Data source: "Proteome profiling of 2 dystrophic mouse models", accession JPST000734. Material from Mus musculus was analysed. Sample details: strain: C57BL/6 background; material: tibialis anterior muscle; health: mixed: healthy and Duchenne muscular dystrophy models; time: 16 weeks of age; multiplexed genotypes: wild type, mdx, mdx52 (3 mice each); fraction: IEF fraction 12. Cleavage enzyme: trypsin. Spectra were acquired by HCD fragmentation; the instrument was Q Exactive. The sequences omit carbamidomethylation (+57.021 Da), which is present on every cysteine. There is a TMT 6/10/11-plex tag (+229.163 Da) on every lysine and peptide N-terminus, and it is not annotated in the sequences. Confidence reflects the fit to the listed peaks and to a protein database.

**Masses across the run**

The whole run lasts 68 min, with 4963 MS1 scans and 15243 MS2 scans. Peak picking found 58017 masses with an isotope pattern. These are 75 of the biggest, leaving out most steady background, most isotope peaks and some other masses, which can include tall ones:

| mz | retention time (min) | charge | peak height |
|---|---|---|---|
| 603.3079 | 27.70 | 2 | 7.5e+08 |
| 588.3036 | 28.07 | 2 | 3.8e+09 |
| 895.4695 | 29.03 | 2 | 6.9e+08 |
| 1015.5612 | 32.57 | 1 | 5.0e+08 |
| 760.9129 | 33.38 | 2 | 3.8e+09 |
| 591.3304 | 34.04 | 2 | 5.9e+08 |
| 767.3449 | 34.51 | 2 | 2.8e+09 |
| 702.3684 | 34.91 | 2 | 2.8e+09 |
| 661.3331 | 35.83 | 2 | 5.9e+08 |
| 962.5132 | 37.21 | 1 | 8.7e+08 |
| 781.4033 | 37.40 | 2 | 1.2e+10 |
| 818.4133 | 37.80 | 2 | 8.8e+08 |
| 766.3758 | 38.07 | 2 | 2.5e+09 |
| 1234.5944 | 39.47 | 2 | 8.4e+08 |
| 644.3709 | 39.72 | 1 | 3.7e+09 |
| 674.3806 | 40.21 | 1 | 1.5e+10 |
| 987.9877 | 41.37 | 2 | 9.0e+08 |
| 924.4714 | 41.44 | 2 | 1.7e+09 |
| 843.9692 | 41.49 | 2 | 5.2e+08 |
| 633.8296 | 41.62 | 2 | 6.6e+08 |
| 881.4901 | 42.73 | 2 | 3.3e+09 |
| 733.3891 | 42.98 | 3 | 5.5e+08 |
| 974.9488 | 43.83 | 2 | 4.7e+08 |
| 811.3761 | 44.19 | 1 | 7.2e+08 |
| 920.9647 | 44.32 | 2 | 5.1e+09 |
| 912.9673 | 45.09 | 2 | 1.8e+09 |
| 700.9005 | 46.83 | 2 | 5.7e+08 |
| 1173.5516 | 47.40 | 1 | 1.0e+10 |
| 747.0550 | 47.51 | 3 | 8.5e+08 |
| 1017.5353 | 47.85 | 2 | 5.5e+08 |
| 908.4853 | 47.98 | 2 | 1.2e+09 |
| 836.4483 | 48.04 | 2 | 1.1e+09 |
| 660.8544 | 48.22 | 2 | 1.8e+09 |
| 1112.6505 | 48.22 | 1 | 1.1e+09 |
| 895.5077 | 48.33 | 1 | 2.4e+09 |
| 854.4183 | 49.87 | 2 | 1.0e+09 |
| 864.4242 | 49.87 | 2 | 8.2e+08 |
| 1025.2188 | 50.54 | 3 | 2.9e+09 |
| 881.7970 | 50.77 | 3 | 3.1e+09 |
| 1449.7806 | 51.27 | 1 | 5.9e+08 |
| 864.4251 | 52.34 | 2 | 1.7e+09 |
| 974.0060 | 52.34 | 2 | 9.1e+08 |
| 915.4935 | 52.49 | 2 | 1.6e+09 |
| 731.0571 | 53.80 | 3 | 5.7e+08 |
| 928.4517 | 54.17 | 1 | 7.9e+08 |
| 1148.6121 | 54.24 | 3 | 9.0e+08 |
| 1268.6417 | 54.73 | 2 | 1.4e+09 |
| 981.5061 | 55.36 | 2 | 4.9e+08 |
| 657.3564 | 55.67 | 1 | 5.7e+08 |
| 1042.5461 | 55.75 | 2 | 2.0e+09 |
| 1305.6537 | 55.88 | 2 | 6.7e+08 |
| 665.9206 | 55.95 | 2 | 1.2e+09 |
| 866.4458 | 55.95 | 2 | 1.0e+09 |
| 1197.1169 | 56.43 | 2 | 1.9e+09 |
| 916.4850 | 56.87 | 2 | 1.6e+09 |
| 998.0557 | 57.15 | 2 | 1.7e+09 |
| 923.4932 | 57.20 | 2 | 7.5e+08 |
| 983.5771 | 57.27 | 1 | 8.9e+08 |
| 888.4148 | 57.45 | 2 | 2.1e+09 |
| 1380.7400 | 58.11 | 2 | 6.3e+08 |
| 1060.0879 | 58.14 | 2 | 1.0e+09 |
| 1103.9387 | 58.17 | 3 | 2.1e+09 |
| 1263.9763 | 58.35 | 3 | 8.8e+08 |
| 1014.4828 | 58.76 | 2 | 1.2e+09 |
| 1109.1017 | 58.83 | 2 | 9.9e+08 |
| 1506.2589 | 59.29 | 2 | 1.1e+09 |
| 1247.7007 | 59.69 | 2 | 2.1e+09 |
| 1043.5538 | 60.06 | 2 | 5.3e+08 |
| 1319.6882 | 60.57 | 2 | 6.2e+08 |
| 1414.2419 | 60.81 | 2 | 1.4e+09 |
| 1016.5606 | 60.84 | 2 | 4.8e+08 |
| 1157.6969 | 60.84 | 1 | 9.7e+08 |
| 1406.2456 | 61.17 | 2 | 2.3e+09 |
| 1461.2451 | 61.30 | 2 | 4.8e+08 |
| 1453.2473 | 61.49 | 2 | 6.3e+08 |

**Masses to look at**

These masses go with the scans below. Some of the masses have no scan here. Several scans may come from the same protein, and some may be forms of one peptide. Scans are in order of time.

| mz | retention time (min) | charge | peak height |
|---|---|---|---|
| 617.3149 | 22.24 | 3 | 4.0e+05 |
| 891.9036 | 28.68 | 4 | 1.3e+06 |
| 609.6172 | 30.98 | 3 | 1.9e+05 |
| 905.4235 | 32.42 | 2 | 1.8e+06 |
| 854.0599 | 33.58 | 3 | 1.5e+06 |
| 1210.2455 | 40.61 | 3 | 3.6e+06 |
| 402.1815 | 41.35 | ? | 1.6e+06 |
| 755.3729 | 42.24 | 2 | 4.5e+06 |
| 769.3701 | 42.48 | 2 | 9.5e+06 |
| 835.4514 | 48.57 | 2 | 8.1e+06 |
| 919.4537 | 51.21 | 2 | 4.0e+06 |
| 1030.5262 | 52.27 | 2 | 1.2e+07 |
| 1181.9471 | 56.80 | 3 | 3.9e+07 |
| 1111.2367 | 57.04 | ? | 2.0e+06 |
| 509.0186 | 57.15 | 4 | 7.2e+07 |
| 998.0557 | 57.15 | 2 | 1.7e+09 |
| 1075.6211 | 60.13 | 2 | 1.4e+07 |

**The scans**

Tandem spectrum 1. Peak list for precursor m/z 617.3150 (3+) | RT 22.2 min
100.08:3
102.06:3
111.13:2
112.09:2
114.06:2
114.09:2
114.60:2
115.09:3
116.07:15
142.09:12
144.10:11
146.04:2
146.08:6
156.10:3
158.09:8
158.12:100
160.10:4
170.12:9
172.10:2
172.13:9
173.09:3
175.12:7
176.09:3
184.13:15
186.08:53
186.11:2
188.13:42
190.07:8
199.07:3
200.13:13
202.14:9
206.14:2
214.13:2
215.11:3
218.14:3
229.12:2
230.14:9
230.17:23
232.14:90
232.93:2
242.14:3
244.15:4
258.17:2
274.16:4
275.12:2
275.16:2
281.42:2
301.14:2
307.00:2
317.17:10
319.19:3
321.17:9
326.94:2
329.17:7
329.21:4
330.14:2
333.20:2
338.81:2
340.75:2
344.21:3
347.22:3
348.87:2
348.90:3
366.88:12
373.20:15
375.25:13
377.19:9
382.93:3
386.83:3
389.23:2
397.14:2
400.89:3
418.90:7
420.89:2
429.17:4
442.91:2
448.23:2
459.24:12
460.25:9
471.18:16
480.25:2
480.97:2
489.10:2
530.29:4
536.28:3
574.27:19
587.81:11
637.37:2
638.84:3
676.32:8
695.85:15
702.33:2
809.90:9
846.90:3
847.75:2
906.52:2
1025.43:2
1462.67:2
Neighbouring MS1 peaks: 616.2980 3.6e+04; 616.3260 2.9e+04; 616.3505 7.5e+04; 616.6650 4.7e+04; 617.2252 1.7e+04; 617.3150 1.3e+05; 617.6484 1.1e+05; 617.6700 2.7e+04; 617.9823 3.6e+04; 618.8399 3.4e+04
Rank 1: NDDQKDTDLDGR, confident, 99%
Protein: Cartilage oligomeric matrix protein (Comp, Q9R0G6)
Annotated peaks: 175.12 (y1), 232.14 (y2), 460.25 (y4), 676.32 (y6), 638.84 (y9^2), 344.21 (b1), 459.24 (b2), 574.27 (b3), 702.33 (b4), 530.29 (b5^2), 587.81 (b6^2), 695.85 (b8^2), 809.90 (b10^2), 158.09 (y1-17), 214.13 (y2-18), 215.11 (y2-17), 330.14 (y3-17), 112.09 (R-17 immonium), 230.17 (tag ion)

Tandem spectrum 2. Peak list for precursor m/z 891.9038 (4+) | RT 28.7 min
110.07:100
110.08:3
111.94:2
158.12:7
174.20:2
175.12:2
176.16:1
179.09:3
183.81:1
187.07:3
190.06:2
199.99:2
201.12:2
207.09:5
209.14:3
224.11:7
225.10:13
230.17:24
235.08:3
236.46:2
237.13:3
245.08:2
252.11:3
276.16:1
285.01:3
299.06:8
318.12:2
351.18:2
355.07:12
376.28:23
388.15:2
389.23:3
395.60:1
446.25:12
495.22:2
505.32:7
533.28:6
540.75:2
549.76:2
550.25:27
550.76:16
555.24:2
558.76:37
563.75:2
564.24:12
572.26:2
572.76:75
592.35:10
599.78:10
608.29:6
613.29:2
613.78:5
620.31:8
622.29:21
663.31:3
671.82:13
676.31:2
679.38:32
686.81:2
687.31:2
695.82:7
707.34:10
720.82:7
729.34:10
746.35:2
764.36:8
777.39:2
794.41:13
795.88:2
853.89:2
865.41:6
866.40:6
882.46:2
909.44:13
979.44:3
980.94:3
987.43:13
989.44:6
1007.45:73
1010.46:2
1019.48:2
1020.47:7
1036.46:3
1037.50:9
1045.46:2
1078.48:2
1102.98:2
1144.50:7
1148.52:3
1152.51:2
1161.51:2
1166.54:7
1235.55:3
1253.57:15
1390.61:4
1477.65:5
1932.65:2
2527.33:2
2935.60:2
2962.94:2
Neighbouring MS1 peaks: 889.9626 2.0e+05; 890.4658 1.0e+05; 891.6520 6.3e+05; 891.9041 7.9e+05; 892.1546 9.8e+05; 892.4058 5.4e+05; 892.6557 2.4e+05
Rank 1: SESSSGENHVVDEGSQDLSHSEQDDSSEK selected as M+1, confident, 99%
Protein: Stonin-2 (Ston2, Q8BZ60)
Annotated peaks: 376.28 (y1), 505.32 (y2), 592.35 (y3), 679.38 (y4), 794.41 (y5), 909.44 (y6), 1037.50 (y7), 1166.54 (y8), 1253.57 (y9), 695.82 (y10^2), 1477.65 (y11), 795.88 (y12^2), 989.44 (y16^2), 446.25 (b2), 533.28 (b3), 620.31 (b4), 707.34 (b5), 764.36 (b6), 1007.45 (b8), 1144.50 (b9), 572.76 (b9^2), 622.29 (b10^2), 671.82 (b11^2), 729.34 (b12^2), 987.43 (b17^2), 1019.48 (y7-18), 1020.47 (y7-17), 1148.52 (y8-18), 1235.55 (y9-18), 686.81 (y10-18^2), 980.94 (y16-17^2), 1045.46 (y17-17^2), 1152.51 (y19-17^2), 746.35 (b6-18), 563.75 (b9-18^2), 564.24 (b9-17^2), 613.29 (b10-18^2), 613.78 (b10-17^2), 663.31 (b11-17^2), 720.82 (b12-17^2), 1078.48 (b19-18^2), 187.07 (internal GE), 201.12 (internal LS), 207.09 (internal SH-18), 209.14 (internal HV-28), 224.11 (internal NH-28), 225.10 (internal SH), 237.13 (internal HV), 245.08 (internal DE), 252.11 (internal NH), 351.18 (internal NHV), 388.15 (internal SGEN), 110.07 (H immonium), 230.17 (tag ion), 687.31 (y10-18^2 iso1)

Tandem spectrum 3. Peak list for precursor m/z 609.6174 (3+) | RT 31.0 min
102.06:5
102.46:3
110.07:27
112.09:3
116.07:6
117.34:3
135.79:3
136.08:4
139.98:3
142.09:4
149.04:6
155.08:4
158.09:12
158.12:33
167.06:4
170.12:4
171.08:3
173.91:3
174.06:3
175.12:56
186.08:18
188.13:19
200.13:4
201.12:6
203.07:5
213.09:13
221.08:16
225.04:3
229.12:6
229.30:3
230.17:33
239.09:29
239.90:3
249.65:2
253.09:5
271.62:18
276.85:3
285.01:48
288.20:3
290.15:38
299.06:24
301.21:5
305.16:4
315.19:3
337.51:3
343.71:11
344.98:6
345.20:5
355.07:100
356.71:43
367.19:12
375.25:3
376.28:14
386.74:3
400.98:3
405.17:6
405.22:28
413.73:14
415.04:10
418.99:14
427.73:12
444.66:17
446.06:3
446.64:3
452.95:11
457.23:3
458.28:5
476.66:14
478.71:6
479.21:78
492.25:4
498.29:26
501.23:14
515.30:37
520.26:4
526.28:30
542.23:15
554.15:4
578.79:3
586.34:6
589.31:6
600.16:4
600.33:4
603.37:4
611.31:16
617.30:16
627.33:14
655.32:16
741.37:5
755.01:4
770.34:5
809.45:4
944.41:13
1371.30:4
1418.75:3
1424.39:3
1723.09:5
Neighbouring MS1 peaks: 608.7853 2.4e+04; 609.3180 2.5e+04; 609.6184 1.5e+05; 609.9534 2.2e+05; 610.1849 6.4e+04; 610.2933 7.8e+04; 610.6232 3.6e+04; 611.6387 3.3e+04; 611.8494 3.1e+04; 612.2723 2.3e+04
Rank 1: AD(-18.01)GATSDDLDLHDDR, fairly confident, 85%; or none of these, doubtful, 15%
Protein: Tight junction protein 1 (Tjp1, P39447)
Annotated peaks: 175.12 (y1), 290.15 (y2), 405.17 (y3), 542.23 (y4), 271.62 (y4^2), 655.32 (y5), 770.34 (y6), 301.21 (b1), 526.28 (b4), 627.33 (b5), 944.41 (b8), 158.09 (y1-17), 498.29 (a4), 457.23 (internal DLDL), 110.07 (H immonium), 112.09 (R-17 immonium), 230.17 (tag ion)

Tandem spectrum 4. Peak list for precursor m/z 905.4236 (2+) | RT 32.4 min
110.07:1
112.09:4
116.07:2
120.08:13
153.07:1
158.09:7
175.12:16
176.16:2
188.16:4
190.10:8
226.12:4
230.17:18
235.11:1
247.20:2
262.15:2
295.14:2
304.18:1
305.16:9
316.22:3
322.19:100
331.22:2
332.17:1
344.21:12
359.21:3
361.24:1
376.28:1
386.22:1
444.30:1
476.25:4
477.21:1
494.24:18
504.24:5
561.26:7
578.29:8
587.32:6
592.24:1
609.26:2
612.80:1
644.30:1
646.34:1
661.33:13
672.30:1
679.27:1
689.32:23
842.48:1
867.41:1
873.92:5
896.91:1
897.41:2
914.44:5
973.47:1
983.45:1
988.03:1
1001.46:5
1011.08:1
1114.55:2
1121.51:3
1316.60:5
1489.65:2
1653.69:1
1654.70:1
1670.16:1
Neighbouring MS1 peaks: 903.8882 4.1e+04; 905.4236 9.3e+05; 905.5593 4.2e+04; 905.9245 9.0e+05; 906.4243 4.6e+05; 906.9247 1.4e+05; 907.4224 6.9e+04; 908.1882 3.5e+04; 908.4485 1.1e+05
Rank 1: NCGQPQSLSN(+0.98)GDFR, confident, 99%
Protein: Complement C1r-A subcomponent (C1ra, Q8CG16) (or a close relative)
Annotated peaks: 175.12 (y1), 322.19 (y2), 494.24 (y4), 609.26 (y5), 1121.51 (y10), 344.21 (b1), 504.24 (b2), 561.26 (b3), 689.32 (b4), 914.44 (b6), 1001.46 (b7), 1114.55 (b8), 1316.60 (b10), 158.09 (y1-17), 304.18 (y2-18), 305.16 (y2-17), 477.21 (y4-17), 592.24 (y5-17), 679.27 (y6-17), 672.30 (b4-17), 897.41 (b6-17), 983.45 (b7-18), 316.22 (a1), 476.25 (a2), 661.33 (a4), 973.47 (a7), 896.91 (precursor-17^2), 226.12 (internal QP), 112.09 (R-17 immonium), 120.08 (F immonium), 230.17 (tag ion)

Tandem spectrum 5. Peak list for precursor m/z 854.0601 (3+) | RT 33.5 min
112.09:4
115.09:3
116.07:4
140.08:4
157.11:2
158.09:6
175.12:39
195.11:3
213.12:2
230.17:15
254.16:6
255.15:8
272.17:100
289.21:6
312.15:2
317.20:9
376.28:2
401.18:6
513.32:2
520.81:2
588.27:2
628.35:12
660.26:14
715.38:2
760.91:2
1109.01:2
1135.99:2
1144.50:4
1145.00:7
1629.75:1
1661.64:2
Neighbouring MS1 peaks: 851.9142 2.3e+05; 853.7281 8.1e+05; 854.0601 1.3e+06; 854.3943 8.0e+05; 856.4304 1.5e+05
Rank 1: SPVDSLSSSSSSYDGSDREDPR selected as M+1, fairly confident, 90%
Protein: Isoform 3 of Myocyte-specific enhancer factor 2A (Mef2a, Q60929-3) (or a close relative)
Annotated peaks: 175.12 (y1), 272.17 (y2), 317.20 (b1), 513.32 (b3), 628.35 (b4), 715.38 (b5), 1144.50 (b20^2), 157.11 (y1-18), 158.09 (y1-17), 254.16 (y2-18), 255.15 (y2-17), 1135.99 (b20-17^2), 289.21 (a1), 312.15 (internal PVD), 401.18 (internal DRE), 112.09 (R-17 immonium), 230.17 (tag ion), 1145.00 (b20^2 iso1)

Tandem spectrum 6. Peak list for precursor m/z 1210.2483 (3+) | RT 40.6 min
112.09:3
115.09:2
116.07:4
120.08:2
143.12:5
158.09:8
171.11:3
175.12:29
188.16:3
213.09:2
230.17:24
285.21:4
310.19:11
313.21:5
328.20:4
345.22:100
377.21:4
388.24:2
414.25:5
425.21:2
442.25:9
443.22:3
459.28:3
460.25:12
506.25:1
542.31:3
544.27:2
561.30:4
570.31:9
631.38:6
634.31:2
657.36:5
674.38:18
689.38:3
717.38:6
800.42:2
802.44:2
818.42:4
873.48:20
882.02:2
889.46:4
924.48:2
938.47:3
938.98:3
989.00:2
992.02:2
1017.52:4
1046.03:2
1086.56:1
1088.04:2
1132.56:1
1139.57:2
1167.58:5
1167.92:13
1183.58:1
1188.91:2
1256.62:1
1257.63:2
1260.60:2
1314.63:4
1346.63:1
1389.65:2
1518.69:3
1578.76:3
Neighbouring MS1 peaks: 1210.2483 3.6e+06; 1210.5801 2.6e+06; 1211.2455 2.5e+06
Rank 1: M(+15.99)EQFTAQNEEEKTGGM(+15.99)AGGGPDALQTDGLR, fairly confident, 90%
Protein: Synaptopodin-2 (Synpo2, Q91YE8)
Annotated peaks: 175.12 (y1), 345.22 (y3), 460.25 (y4), 561.30 (y5), 802.44 (y7), 873.48 (y8), 1256.62 (y13), 377.21 (b1), 506.25 (b2), 634.31 (b3), 158.09 (y1-17), 328.20 (y3-17), 443.22 (y4-17), 544.27 (y5-17), 442.25 (b2-64), 570.31 (b3-64), 717.38 (b4-64), 818.42 (b5-64), 889.46 (b6-64), 1017.52 (b7-64), 1260.60 (b9-64), 1389.65 (b10-64), 1518.69 (b11-64), 1188.91 (precursor-64^3), 143.12 (internal GL-28), 171.11 (internal GL), 213.09 (internal PD), 112.09 (R-17 immonium), 120.08 (F immonium), 230.17 (tag ion)

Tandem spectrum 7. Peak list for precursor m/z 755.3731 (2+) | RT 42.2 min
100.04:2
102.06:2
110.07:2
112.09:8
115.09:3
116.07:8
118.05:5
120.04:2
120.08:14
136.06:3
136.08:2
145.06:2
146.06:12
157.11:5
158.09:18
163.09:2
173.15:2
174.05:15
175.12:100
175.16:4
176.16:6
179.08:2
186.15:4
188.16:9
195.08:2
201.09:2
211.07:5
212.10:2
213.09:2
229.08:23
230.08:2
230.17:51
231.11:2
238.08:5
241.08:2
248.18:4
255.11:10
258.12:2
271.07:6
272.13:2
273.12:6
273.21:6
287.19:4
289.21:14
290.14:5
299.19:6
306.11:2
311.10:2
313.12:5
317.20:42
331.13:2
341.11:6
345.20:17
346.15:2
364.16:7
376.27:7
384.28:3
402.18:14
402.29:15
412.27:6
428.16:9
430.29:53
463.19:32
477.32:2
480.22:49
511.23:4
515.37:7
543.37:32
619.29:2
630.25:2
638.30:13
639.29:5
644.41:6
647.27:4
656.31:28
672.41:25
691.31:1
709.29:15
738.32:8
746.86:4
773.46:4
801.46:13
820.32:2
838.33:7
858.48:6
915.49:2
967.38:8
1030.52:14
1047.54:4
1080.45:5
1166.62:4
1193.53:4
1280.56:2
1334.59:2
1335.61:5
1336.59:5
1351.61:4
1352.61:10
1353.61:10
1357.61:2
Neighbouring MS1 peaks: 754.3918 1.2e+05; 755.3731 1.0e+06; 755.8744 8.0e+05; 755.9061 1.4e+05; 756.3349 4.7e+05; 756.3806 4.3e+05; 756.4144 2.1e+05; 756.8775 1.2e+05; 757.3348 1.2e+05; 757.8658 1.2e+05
Rank 1: SLIEEGGDW(+3.99)DR, fairly confident, 90%
Protein: 26S proteasome non-ATPase regulatory subunit 6 (Psmd6, Q99JI4)
Annotated peaks: 175.12 (y1), 290.14 (y2), 480.22 (y3), 709.29 (y6), 838.33 (y7), 967.38 (y8), 1080.45 (y9), 317.20 (b1), 430.29 (b2), 543.37 (b3), 672.41 (b4), 801.46 (b5), 858.48 (b6), 915.49 (b7), 1030.52 (b8), 157.11 (y1-18), 158.09 (y1-17), 272.13 (y2-18), 273.12 (y2-17), 463.19 (y3-17), 820.32 (y7-18), 412.27 (b2-18), 289.21 (a1), 402.29 (a2), 515.37 (a3), 644.41 (a4), 773.46 (a5), 746.86 (precursor-17^2), 230.08 (internal GGD), 306.11 (internal DW(+3.99)), 102.06 (E immonium), 112.09 (R-17 immonium), 230.17 (tag ion)

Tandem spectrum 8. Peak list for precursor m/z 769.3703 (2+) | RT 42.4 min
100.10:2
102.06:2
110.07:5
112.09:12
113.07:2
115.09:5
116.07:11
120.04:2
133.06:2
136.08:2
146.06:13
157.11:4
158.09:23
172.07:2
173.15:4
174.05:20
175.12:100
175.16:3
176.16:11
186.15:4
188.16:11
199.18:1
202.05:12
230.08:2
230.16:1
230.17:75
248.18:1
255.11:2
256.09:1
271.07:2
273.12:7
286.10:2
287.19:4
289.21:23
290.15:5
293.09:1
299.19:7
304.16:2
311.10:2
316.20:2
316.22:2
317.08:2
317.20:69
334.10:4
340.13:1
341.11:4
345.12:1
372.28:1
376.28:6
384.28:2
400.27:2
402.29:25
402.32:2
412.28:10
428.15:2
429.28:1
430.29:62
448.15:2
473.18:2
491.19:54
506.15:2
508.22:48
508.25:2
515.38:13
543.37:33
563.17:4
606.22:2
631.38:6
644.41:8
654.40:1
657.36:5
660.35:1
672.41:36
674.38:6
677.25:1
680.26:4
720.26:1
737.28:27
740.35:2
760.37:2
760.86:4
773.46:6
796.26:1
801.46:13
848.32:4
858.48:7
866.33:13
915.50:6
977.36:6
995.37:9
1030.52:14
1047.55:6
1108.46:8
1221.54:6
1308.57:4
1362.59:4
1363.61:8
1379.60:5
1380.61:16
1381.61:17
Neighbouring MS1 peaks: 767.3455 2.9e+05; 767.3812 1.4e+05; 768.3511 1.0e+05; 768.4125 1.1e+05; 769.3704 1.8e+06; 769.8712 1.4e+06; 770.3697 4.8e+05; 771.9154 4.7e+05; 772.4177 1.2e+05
Against scan 7, this peptide measures about 27.99 Da heavier. The peaks in common include scan 7's b3, b4, b5, b6, b7, b8, y1 and y2. Moved by the same mass: that scan's y3 to 508.22, y6 to 737.28, y7 to 866.33, y8 to 995.37, y9 to 1108.46.
Rank 1: SLIEEGGDW(+31.99)DR, fairly confident, 90%
Protein: 26S proteasome non-ATPase regulatory subunit 6 (Psmd6, Q99JI4)
Annotated peaks: 175.12 (y1), 290.15 (y2), 508.22 (y3), 680.26 (y5), 737.28 (y6), 866.33 (y7), 995.37 (y8), 1108.46 (y9), 1221.54 (y10), 317.20 (b1), 430.29 (b2), 543.37 (b3), 672.41 (b4), 801.46 (b5), 858.48 (b6), 915.50 (b7), 1030.52 (b8), 157.11 (y1-18), 158.09 (y1-17), 273.12 (y2-17), 491.19 (y3-17), 606.22 (y4-17), 720.26 (y6-17), 848.32 (y7-18), 977.36 (y8-18), 412.28 (b2-18), 654.40 (b4-18), 289.21 (a1), 402.29 (a2), 515.38 (a3), 644.41 (a4), 773.46 (a5), 760.37 (precursor-18^2), 760.86 (precursor-17^2), 230.08 (internal GGD), 334.10 (internal DW(+31.99)), 448.15 (internal GGDW(+31.99)), 506.15 (internal GDW(+31.99)D), 102.06 (E immonium), 112.09 (R-17 immonium), 230.17 (tag ion)

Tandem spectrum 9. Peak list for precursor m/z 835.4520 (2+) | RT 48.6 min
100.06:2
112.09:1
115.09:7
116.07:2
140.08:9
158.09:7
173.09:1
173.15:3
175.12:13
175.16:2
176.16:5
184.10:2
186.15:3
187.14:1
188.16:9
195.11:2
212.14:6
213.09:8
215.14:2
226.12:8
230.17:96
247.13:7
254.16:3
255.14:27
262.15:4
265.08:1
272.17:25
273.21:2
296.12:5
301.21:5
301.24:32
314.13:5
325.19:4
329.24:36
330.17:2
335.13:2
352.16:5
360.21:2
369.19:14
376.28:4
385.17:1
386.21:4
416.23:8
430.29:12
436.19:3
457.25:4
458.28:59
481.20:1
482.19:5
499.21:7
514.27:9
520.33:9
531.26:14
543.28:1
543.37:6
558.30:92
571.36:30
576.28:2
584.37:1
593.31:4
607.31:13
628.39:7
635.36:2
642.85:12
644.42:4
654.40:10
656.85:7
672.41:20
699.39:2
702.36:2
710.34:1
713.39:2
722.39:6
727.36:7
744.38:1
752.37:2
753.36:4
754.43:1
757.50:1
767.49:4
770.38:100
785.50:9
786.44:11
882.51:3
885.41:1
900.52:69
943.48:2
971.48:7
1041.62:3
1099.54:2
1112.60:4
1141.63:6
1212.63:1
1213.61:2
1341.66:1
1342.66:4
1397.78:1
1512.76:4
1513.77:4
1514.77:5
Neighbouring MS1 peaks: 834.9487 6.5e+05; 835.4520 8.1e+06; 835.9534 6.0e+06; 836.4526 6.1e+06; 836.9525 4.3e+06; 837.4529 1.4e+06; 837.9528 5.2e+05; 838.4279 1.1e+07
Rank 1: VELTLDPDTANPR, confident, 99%
Protein: E3 ubiquitin-protein ligase TRIM7 (Trim7, Q923T7)
Annotated peaks: 175.12 (y1), 272.17 (y2), 386.21 (y3), 457.25 (y4), 558.30 (y5), 770.38 (y7), 885.41 (y8), 1099.54 (y10), 1212.63 (y11), 1341.66 (y12), 329.24 (b1), 458.28 (b2), 571.36 (b3), 672.41 (b4), 785.50 (b5), 900.52 (b6), 1112.60 (b8), 158.09 (y1-17), 254.16 (y2-18), 255.14 (y2-17), 369.19 (y3-17), 752.37 (y7-18), 753.36 (y7-17), 654.40 (b4-18), 767.49 (b5-18), 882.51 (b6-18), 301.24 (a1), 430.29 (a2), 543.37 (a3), 644.42 (a4), 757.50 (a5), 173.09 (internal TA), 187.14 (internal LT-28), 213.09 (internal DP), 215.14 (internal LT), 296.12 (internal PDT-18), 314.13 (internal PDT), 330.17 (internal TLD), 385.17 (internal PDTA), 499.21 (internal PDTAN), 112.09 (R-17 immonium), 230.17 (tag ion)

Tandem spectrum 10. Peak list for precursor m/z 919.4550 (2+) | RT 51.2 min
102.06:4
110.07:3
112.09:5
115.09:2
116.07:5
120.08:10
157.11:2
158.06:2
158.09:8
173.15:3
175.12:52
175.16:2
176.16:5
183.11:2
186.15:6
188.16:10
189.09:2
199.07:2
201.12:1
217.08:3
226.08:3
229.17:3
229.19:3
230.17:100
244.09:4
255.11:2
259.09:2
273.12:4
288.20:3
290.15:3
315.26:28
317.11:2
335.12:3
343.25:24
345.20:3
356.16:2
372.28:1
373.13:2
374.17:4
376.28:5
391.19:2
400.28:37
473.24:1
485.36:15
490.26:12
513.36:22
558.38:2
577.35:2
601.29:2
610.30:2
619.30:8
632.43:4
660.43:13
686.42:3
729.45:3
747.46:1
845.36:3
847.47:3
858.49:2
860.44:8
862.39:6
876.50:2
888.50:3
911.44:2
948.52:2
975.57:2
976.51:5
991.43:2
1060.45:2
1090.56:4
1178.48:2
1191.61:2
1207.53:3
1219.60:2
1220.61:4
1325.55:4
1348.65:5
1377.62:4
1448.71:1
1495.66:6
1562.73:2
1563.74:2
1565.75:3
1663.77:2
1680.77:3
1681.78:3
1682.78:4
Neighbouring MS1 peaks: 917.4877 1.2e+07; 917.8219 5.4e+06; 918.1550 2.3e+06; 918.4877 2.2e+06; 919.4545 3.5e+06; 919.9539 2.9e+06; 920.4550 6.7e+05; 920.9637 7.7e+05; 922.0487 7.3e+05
Rank 1: IGLFYMDNDLITR with a calcium ion in place of two protons (+37.947 Da) (unlocalised), fairly confident, 90%
Protein: 26S proteasome non-ATPase regulatory subunit 6 (Psmd6, Q99JI4)
Annotated peaks: 175.12 (y1), 1178.48 (y9), 1325.55 (y10), 1495.66 (y12), 343.25 (b1), 400.28 (b2), 513.36 (b3), 660.43 (b4), 1562.73 (b11), 157.11 (y1-18), 158.09 (y1-17), 315.26 (a1), 372.28 (a2), 485.36 (a3), 632.43 (a4), 112.09 (R-17 immonium), 120.08 (F immonium), 230.17 (tag ion), 1563.74 (b11 iso1)

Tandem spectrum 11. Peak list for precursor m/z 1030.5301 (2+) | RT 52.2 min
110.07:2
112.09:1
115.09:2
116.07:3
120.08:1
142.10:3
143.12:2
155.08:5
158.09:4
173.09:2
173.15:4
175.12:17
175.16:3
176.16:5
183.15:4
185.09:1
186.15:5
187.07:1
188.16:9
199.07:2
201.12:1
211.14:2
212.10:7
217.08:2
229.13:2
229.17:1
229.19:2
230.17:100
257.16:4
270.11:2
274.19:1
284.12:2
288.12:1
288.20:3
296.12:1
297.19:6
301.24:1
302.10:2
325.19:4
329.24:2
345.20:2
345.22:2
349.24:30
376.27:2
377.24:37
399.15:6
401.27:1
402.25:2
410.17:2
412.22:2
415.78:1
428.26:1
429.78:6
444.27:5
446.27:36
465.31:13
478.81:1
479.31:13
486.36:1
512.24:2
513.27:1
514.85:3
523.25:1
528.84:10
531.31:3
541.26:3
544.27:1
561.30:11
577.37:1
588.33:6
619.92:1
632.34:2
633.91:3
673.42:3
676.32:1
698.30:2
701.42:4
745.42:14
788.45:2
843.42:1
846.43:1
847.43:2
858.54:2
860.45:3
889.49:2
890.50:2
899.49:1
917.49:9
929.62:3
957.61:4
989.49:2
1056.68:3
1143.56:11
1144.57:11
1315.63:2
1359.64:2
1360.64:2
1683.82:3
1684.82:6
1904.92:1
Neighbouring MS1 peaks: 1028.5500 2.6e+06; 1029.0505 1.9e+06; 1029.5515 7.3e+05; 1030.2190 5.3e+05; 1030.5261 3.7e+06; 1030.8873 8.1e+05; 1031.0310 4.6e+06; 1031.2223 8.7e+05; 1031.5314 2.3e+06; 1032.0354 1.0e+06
Rank 1: FPGGLSEPGEDIADTAVR, confident, 99%
Protein: Nucleoside diphosphate-linked moiety X motif 6 (Nudt6, Q8CH40)
Annotated peaks: 175.12 (y1), 274.19 (y2), 345.22 (y3), 446.27 (y4), 561.30 (y5), 632.34 (y6), 745.42 (y7), 860.45 (y8), 989.49 (y9), 1143.56 (y11), 1359.64 (y13), 1683.82 (y17), 377.24 (b1), 531.31 (b3), 588.33 (b4), 701.42 (b5), 788.45 (b6), 917.49 (b7), 1315.63 (b11), 158.09 (y1-17), 257.16 (y2-17), 428.26 (y4-18), 544.27 (y5-17), 843.42 (y8-17), 899.49 (b7-18), 349.24 (a1), 673.42 (a5), 889.49 (a7), 212.10 (internal PGG), 270.11 (internal ADT-18), 284.12 (internal EPG), 288.12 (internal ADT), 302.10 (internal GED), 325.19 (internal PGGL), 399.15 (internal PGED), 412.22 (internal PGGLS), 512.24 (internal PGEDI), 541.26 (internal PGGLSE), 112.09 (R-17 immonium), 120.08 (F immonium), 230.17 (tag ion), 890.50 (a7 iso1), 1144.57 (y11 iso1), 1360.64 (y13 iso1), 1684.82 (y17 iso1)

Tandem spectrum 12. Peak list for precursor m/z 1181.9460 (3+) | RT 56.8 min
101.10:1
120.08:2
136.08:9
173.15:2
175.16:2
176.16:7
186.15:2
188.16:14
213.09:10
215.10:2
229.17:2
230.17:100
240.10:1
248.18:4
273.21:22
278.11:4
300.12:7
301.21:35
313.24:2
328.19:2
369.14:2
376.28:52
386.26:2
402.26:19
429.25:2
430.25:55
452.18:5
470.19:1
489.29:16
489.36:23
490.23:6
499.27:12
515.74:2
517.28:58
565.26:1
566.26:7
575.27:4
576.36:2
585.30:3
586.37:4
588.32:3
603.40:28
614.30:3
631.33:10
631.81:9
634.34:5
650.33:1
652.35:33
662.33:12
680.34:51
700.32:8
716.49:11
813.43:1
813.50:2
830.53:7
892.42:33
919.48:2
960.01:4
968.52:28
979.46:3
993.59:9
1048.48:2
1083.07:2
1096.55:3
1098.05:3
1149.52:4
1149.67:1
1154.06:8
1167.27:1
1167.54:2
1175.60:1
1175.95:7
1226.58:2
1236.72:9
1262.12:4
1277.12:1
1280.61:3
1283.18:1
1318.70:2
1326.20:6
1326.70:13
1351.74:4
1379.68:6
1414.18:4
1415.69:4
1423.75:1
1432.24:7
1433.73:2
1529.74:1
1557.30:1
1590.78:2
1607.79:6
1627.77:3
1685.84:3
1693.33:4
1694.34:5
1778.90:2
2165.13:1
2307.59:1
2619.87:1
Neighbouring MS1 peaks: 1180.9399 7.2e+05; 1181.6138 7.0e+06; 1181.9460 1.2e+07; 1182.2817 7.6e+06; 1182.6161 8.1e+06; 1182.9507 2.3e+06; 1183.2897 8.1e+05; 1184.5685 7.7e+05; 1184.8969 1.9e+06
Rank 1: AESAEDFPMLFRQ(+0.98)VQSEIPGSPIFLM(+15.99)K selected as M+1, doubtful, 15%; or AESAEDFPMLFRQVQ(+0.98)SEIPGSPIFLM(+15.99)K selected as M+1, doubtful, 15%; or none of these, leaning, 70%
Protein: Acetyl-CoA carboxylase 2 (Acacb, E9Q4Z2), if the peptide is right
Annotated peaks (top candidate): 376.28 (y1), 993.59 (y6), 1557.30 (y25^2), 301.21 (b1), 430.25 (b2), 517.28 (b3), 588.32 (b4), 979.46 (b7), 499.27 (b3-18), 273.21 (a1), 402.26 (a2), 489.29 (a3), 1175.60 (precursor-18^3), 1175.95 (precursor-17^3), 120.08 (F immonium), 230.17 (tag ion)

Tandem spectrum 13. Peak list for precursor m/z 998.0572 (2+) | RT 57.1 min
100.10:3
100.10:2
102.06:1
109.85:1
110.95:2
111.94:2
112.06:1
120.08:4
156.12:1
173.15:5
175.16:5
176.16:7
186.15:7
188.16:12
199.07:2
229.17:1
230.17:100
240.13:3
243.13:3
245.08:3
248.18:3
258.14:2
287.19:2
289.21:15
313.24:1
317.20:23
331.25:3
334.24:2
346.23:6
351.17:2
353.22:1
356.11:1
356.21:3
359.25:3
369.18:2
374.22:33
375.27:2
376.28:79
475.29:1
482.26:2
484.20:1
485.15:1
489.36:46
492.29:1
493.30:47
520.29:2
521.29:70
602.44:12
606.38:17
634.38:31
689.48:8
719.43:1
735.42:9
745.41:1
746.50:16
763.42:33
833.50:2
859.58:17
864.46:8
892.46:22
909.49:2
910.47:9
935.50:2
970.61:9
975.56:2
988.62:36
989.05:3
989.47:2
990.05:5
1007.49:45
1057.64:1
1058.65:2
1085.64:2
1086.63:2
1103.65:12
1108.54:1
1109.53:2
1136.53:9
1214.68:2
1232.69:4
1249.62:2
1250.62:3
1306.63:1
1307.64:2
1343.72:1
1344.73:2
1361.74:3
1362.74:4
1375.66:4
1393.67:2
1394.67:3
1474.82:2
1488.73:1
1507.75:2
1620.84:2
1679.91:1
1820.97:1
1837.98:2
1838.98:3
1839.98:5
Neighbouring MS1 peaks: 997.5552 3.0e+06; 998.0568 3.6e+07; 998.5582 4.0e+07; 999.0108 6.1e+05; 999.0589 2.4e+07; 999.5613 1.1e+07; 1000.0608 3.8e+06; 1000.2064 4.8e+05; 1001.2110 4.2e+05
Rank 1: SGFIEEDELGSILK, confident, 99%
Protein: Parvalbumin alpha (Pvalb, P32848)
Annotated peaks: 376.28 (y1), 489.36 (y2), 602.44 (y3), 689.48 (y4), 746.50 (y5), 859.58 (y6), 988.62 (y7), 1103.65 (y8), 1232.69 (y9), 1361.74 (y10), 1474.82 (y11), 317.20 (b1), 374.22 (b2), 521.29 (b3), 634.38 (b4), 763.42 (b5), 892.46 (b6), 1007.49 (b7), 1136.53 (b8), 1249.62 (b9), 1306.63 (b10), 1393.67 (b11), 359.25 (y1-17), 970.61 (y7-18), 1085.64 (y8-18), 1086.63 (y8-17), 1214.68 (y9-18), 1343.72 (y10-18), 356.21 (b2-18), 745.41 (b5-18), 989.47 (b7-18), 1375.66 (b11-18), 1488.73 (b12-18), 289.21 (a1), 346.23 (a2), 493.30 (a3), 606.38 (a4), 735.42 (a5), 864.46 (a6), 1108.54 (a8), 989.05 (precursor-18^2), 240.13 (internal LGS-18), 243.13 (internal IE), 245.08 (internal ED), 258.14 (internal LGS), 102.06 (E immonium), 120.08 (F immonium), 230.17 (tag ion), 1109.53 (a8 iso1), 1307.64 (b10 iso1), 1344.73 (y10-18 iso1), 1362.74 (y10 iso1), 1394.67 (b11 iso1)

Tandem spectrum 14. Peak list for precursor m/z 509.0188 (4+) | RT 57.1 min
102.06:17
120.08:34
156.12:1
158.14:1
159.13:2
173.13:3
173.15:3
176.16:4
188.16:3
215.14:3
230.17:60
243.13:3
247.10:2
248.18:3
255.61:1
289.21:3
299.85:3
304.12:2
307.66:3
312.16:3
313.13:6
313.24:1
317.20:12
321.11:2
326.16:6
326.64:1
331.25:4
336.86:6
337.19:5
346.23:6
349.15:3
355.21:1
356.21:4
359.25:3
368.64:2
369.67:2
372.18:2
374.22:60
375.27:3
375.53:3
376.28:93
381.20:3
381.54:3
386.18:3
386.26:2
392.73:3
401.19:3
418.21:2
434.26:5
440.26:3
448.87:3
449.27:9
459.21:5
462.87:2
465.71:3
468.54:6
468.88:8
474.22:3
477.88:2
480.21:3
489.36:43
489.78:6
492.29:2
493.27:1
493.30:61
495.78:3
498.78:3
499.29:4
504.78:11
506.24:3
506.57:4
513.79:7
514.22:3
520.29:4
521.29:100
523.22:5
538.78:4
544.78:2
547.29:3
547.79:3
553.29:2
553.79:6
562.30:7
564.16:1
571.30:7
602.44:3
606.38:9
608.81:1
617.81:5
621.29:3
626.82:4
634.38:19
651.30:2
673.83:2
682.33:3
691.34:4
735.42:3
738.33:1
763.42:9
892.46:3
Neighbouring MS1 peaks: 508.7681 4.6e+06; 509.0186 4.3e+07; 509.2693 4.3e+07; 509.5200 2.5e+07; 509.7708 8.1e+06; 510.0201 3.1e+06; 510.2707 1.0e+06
Rank 1: unassigned

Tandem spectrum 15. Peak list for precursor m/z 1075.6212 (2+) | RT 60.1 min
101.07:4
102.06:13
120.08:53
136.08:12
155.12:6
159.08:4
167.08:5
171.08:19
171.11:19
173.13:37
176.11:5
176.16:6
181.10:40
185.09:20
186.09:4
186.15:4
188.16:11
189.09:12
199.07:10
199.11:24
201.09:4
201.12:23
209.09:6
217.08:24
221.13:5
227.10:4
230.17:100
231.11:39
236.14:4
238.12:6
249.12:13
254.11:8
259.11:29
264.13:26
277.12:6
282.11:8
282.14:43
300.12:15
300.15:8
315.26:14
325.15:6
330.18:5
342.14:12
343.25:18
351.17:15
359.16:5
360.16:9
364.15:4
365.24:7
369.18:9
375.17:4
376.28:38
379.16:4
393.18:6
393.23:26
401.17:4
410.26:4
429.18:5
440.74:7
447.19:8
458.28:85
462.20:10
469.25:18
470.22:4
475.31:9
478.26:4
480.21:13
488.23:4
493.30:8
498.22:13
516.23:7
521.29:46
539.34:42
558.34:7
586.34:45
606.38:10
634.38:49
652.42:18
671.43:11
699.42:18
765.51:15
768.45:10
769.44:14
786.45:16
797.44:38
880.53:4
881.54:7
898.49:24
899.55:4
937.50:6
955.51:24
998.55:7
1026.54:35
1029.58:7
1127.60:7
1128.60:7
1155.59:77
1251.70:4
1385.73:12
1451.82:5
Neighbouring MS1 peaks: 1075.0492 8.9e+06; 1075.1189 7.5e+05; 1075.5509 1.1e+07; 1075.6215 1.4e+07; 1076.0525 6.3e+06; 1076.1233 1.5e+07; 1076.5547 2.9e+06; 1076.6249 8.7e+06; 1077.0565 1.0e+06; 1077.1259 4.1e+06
Rank 1: IDQISIEELDIIYK, confident, 99%
Protein: Developmentally-regulated GTP-binding protein 1 (Drg1, P32233)
Annotated peaks: 376.28 (y1), 539.34 (y2), 652.42 (y3), 765.51 (y4), 880.53 (y5), 1251.70 (y8), 1451.82 (y10), 343.25 (b1), 458.28 (b2), 586.34 (b3), 699.42 (b4), 786.45 (b5), 1385.73 (b10), 768.45 (b5-18), 315.26 (a1), 558.34 (a3), 671.43 (a4), 101.07 (Q immonium), 102.06 (E immonium), 136.08 (Y immonium), 230.17 (tag ion)

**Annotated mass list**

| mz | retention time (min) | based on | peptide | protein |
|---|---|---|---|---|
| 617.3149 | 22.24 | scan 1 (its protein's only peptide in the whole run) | NDDQKDTDLDGR | Comp (rests on one peptide) |
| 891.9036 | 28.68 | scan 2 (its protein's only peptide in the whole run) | SESSSGENHVVDEGSQDLSHSEQDDSSEK selected as M+1 | Ston2 (rests on one peptide) |
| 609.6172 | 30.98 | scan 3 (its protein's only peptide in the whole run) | AD(-18.01)GATSDDLDLHDDR | Tjp1 (rests on one peptide) |
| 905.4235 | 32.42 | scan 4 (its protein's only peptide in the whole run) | NCGQPQSLSN(+0.98)GDFR | C1ra (or a close relative) (rests on one peptide) |
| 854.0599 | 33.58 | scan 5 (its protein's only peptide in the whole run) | SPVDSLSSSSSSYDGSDREDPR selected as M+1 | Mef2a (or a close relative) (rests on one peptide) |
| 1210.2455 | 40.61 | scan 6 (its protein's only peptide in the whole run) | M(+15.99)EQFTAQNEEEKTGGM(+15.99)AGGGPDALQTDGLR | Synpo2 (rests on one peptide) |
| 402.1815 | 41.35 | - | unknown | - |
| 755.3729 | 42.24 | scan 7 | SLIEEGGDW(+3.99)DR | Psmd6 |
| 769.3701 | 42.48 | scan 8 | SLIEEGGDW(+31.99)DR | Psmd6 |
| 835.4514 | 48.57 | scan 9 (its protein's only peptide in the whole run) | VELTLDPDTANPR | Trim7 (rests on one peptide) |
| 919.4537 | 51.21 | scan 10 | IGLFYMDNDLITR and a calcium ion in place of two protons (+37.947 Da), position not fixed by the fragments | Psmd6 |
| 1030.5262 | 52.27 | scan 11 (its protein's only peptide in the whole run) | FPGGLSEPGEDIADTAVR | Nudt6 (rests on one peptide) |
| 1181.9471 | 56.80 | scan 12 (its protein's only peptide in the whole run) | AESAEDFPMLFRQ(+0.98)VQSEIPGSPIFLM(+15.99)K selected as M+1 (only a guess) | Acacb, if the peptide is right (rests on one peptide) |
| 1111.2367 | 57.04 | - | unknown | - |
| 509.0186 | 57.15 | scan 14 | unknown | - |
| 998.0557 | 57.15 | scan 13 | SGFIEEDELGSILK | Pvalb |
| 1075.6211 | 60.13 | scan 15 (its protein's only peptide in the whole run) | IDQISIEELDIIYK | Drg1 (rests on one peptide) |

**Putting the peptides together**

- Scans 7, 8 and 10: 2 peptides of 26S proteasome non-ATPase regulatory subunit 6 (Psmd6, Q99JI4). These scans cover residues 147-159 and 166-176 of its 389 residues.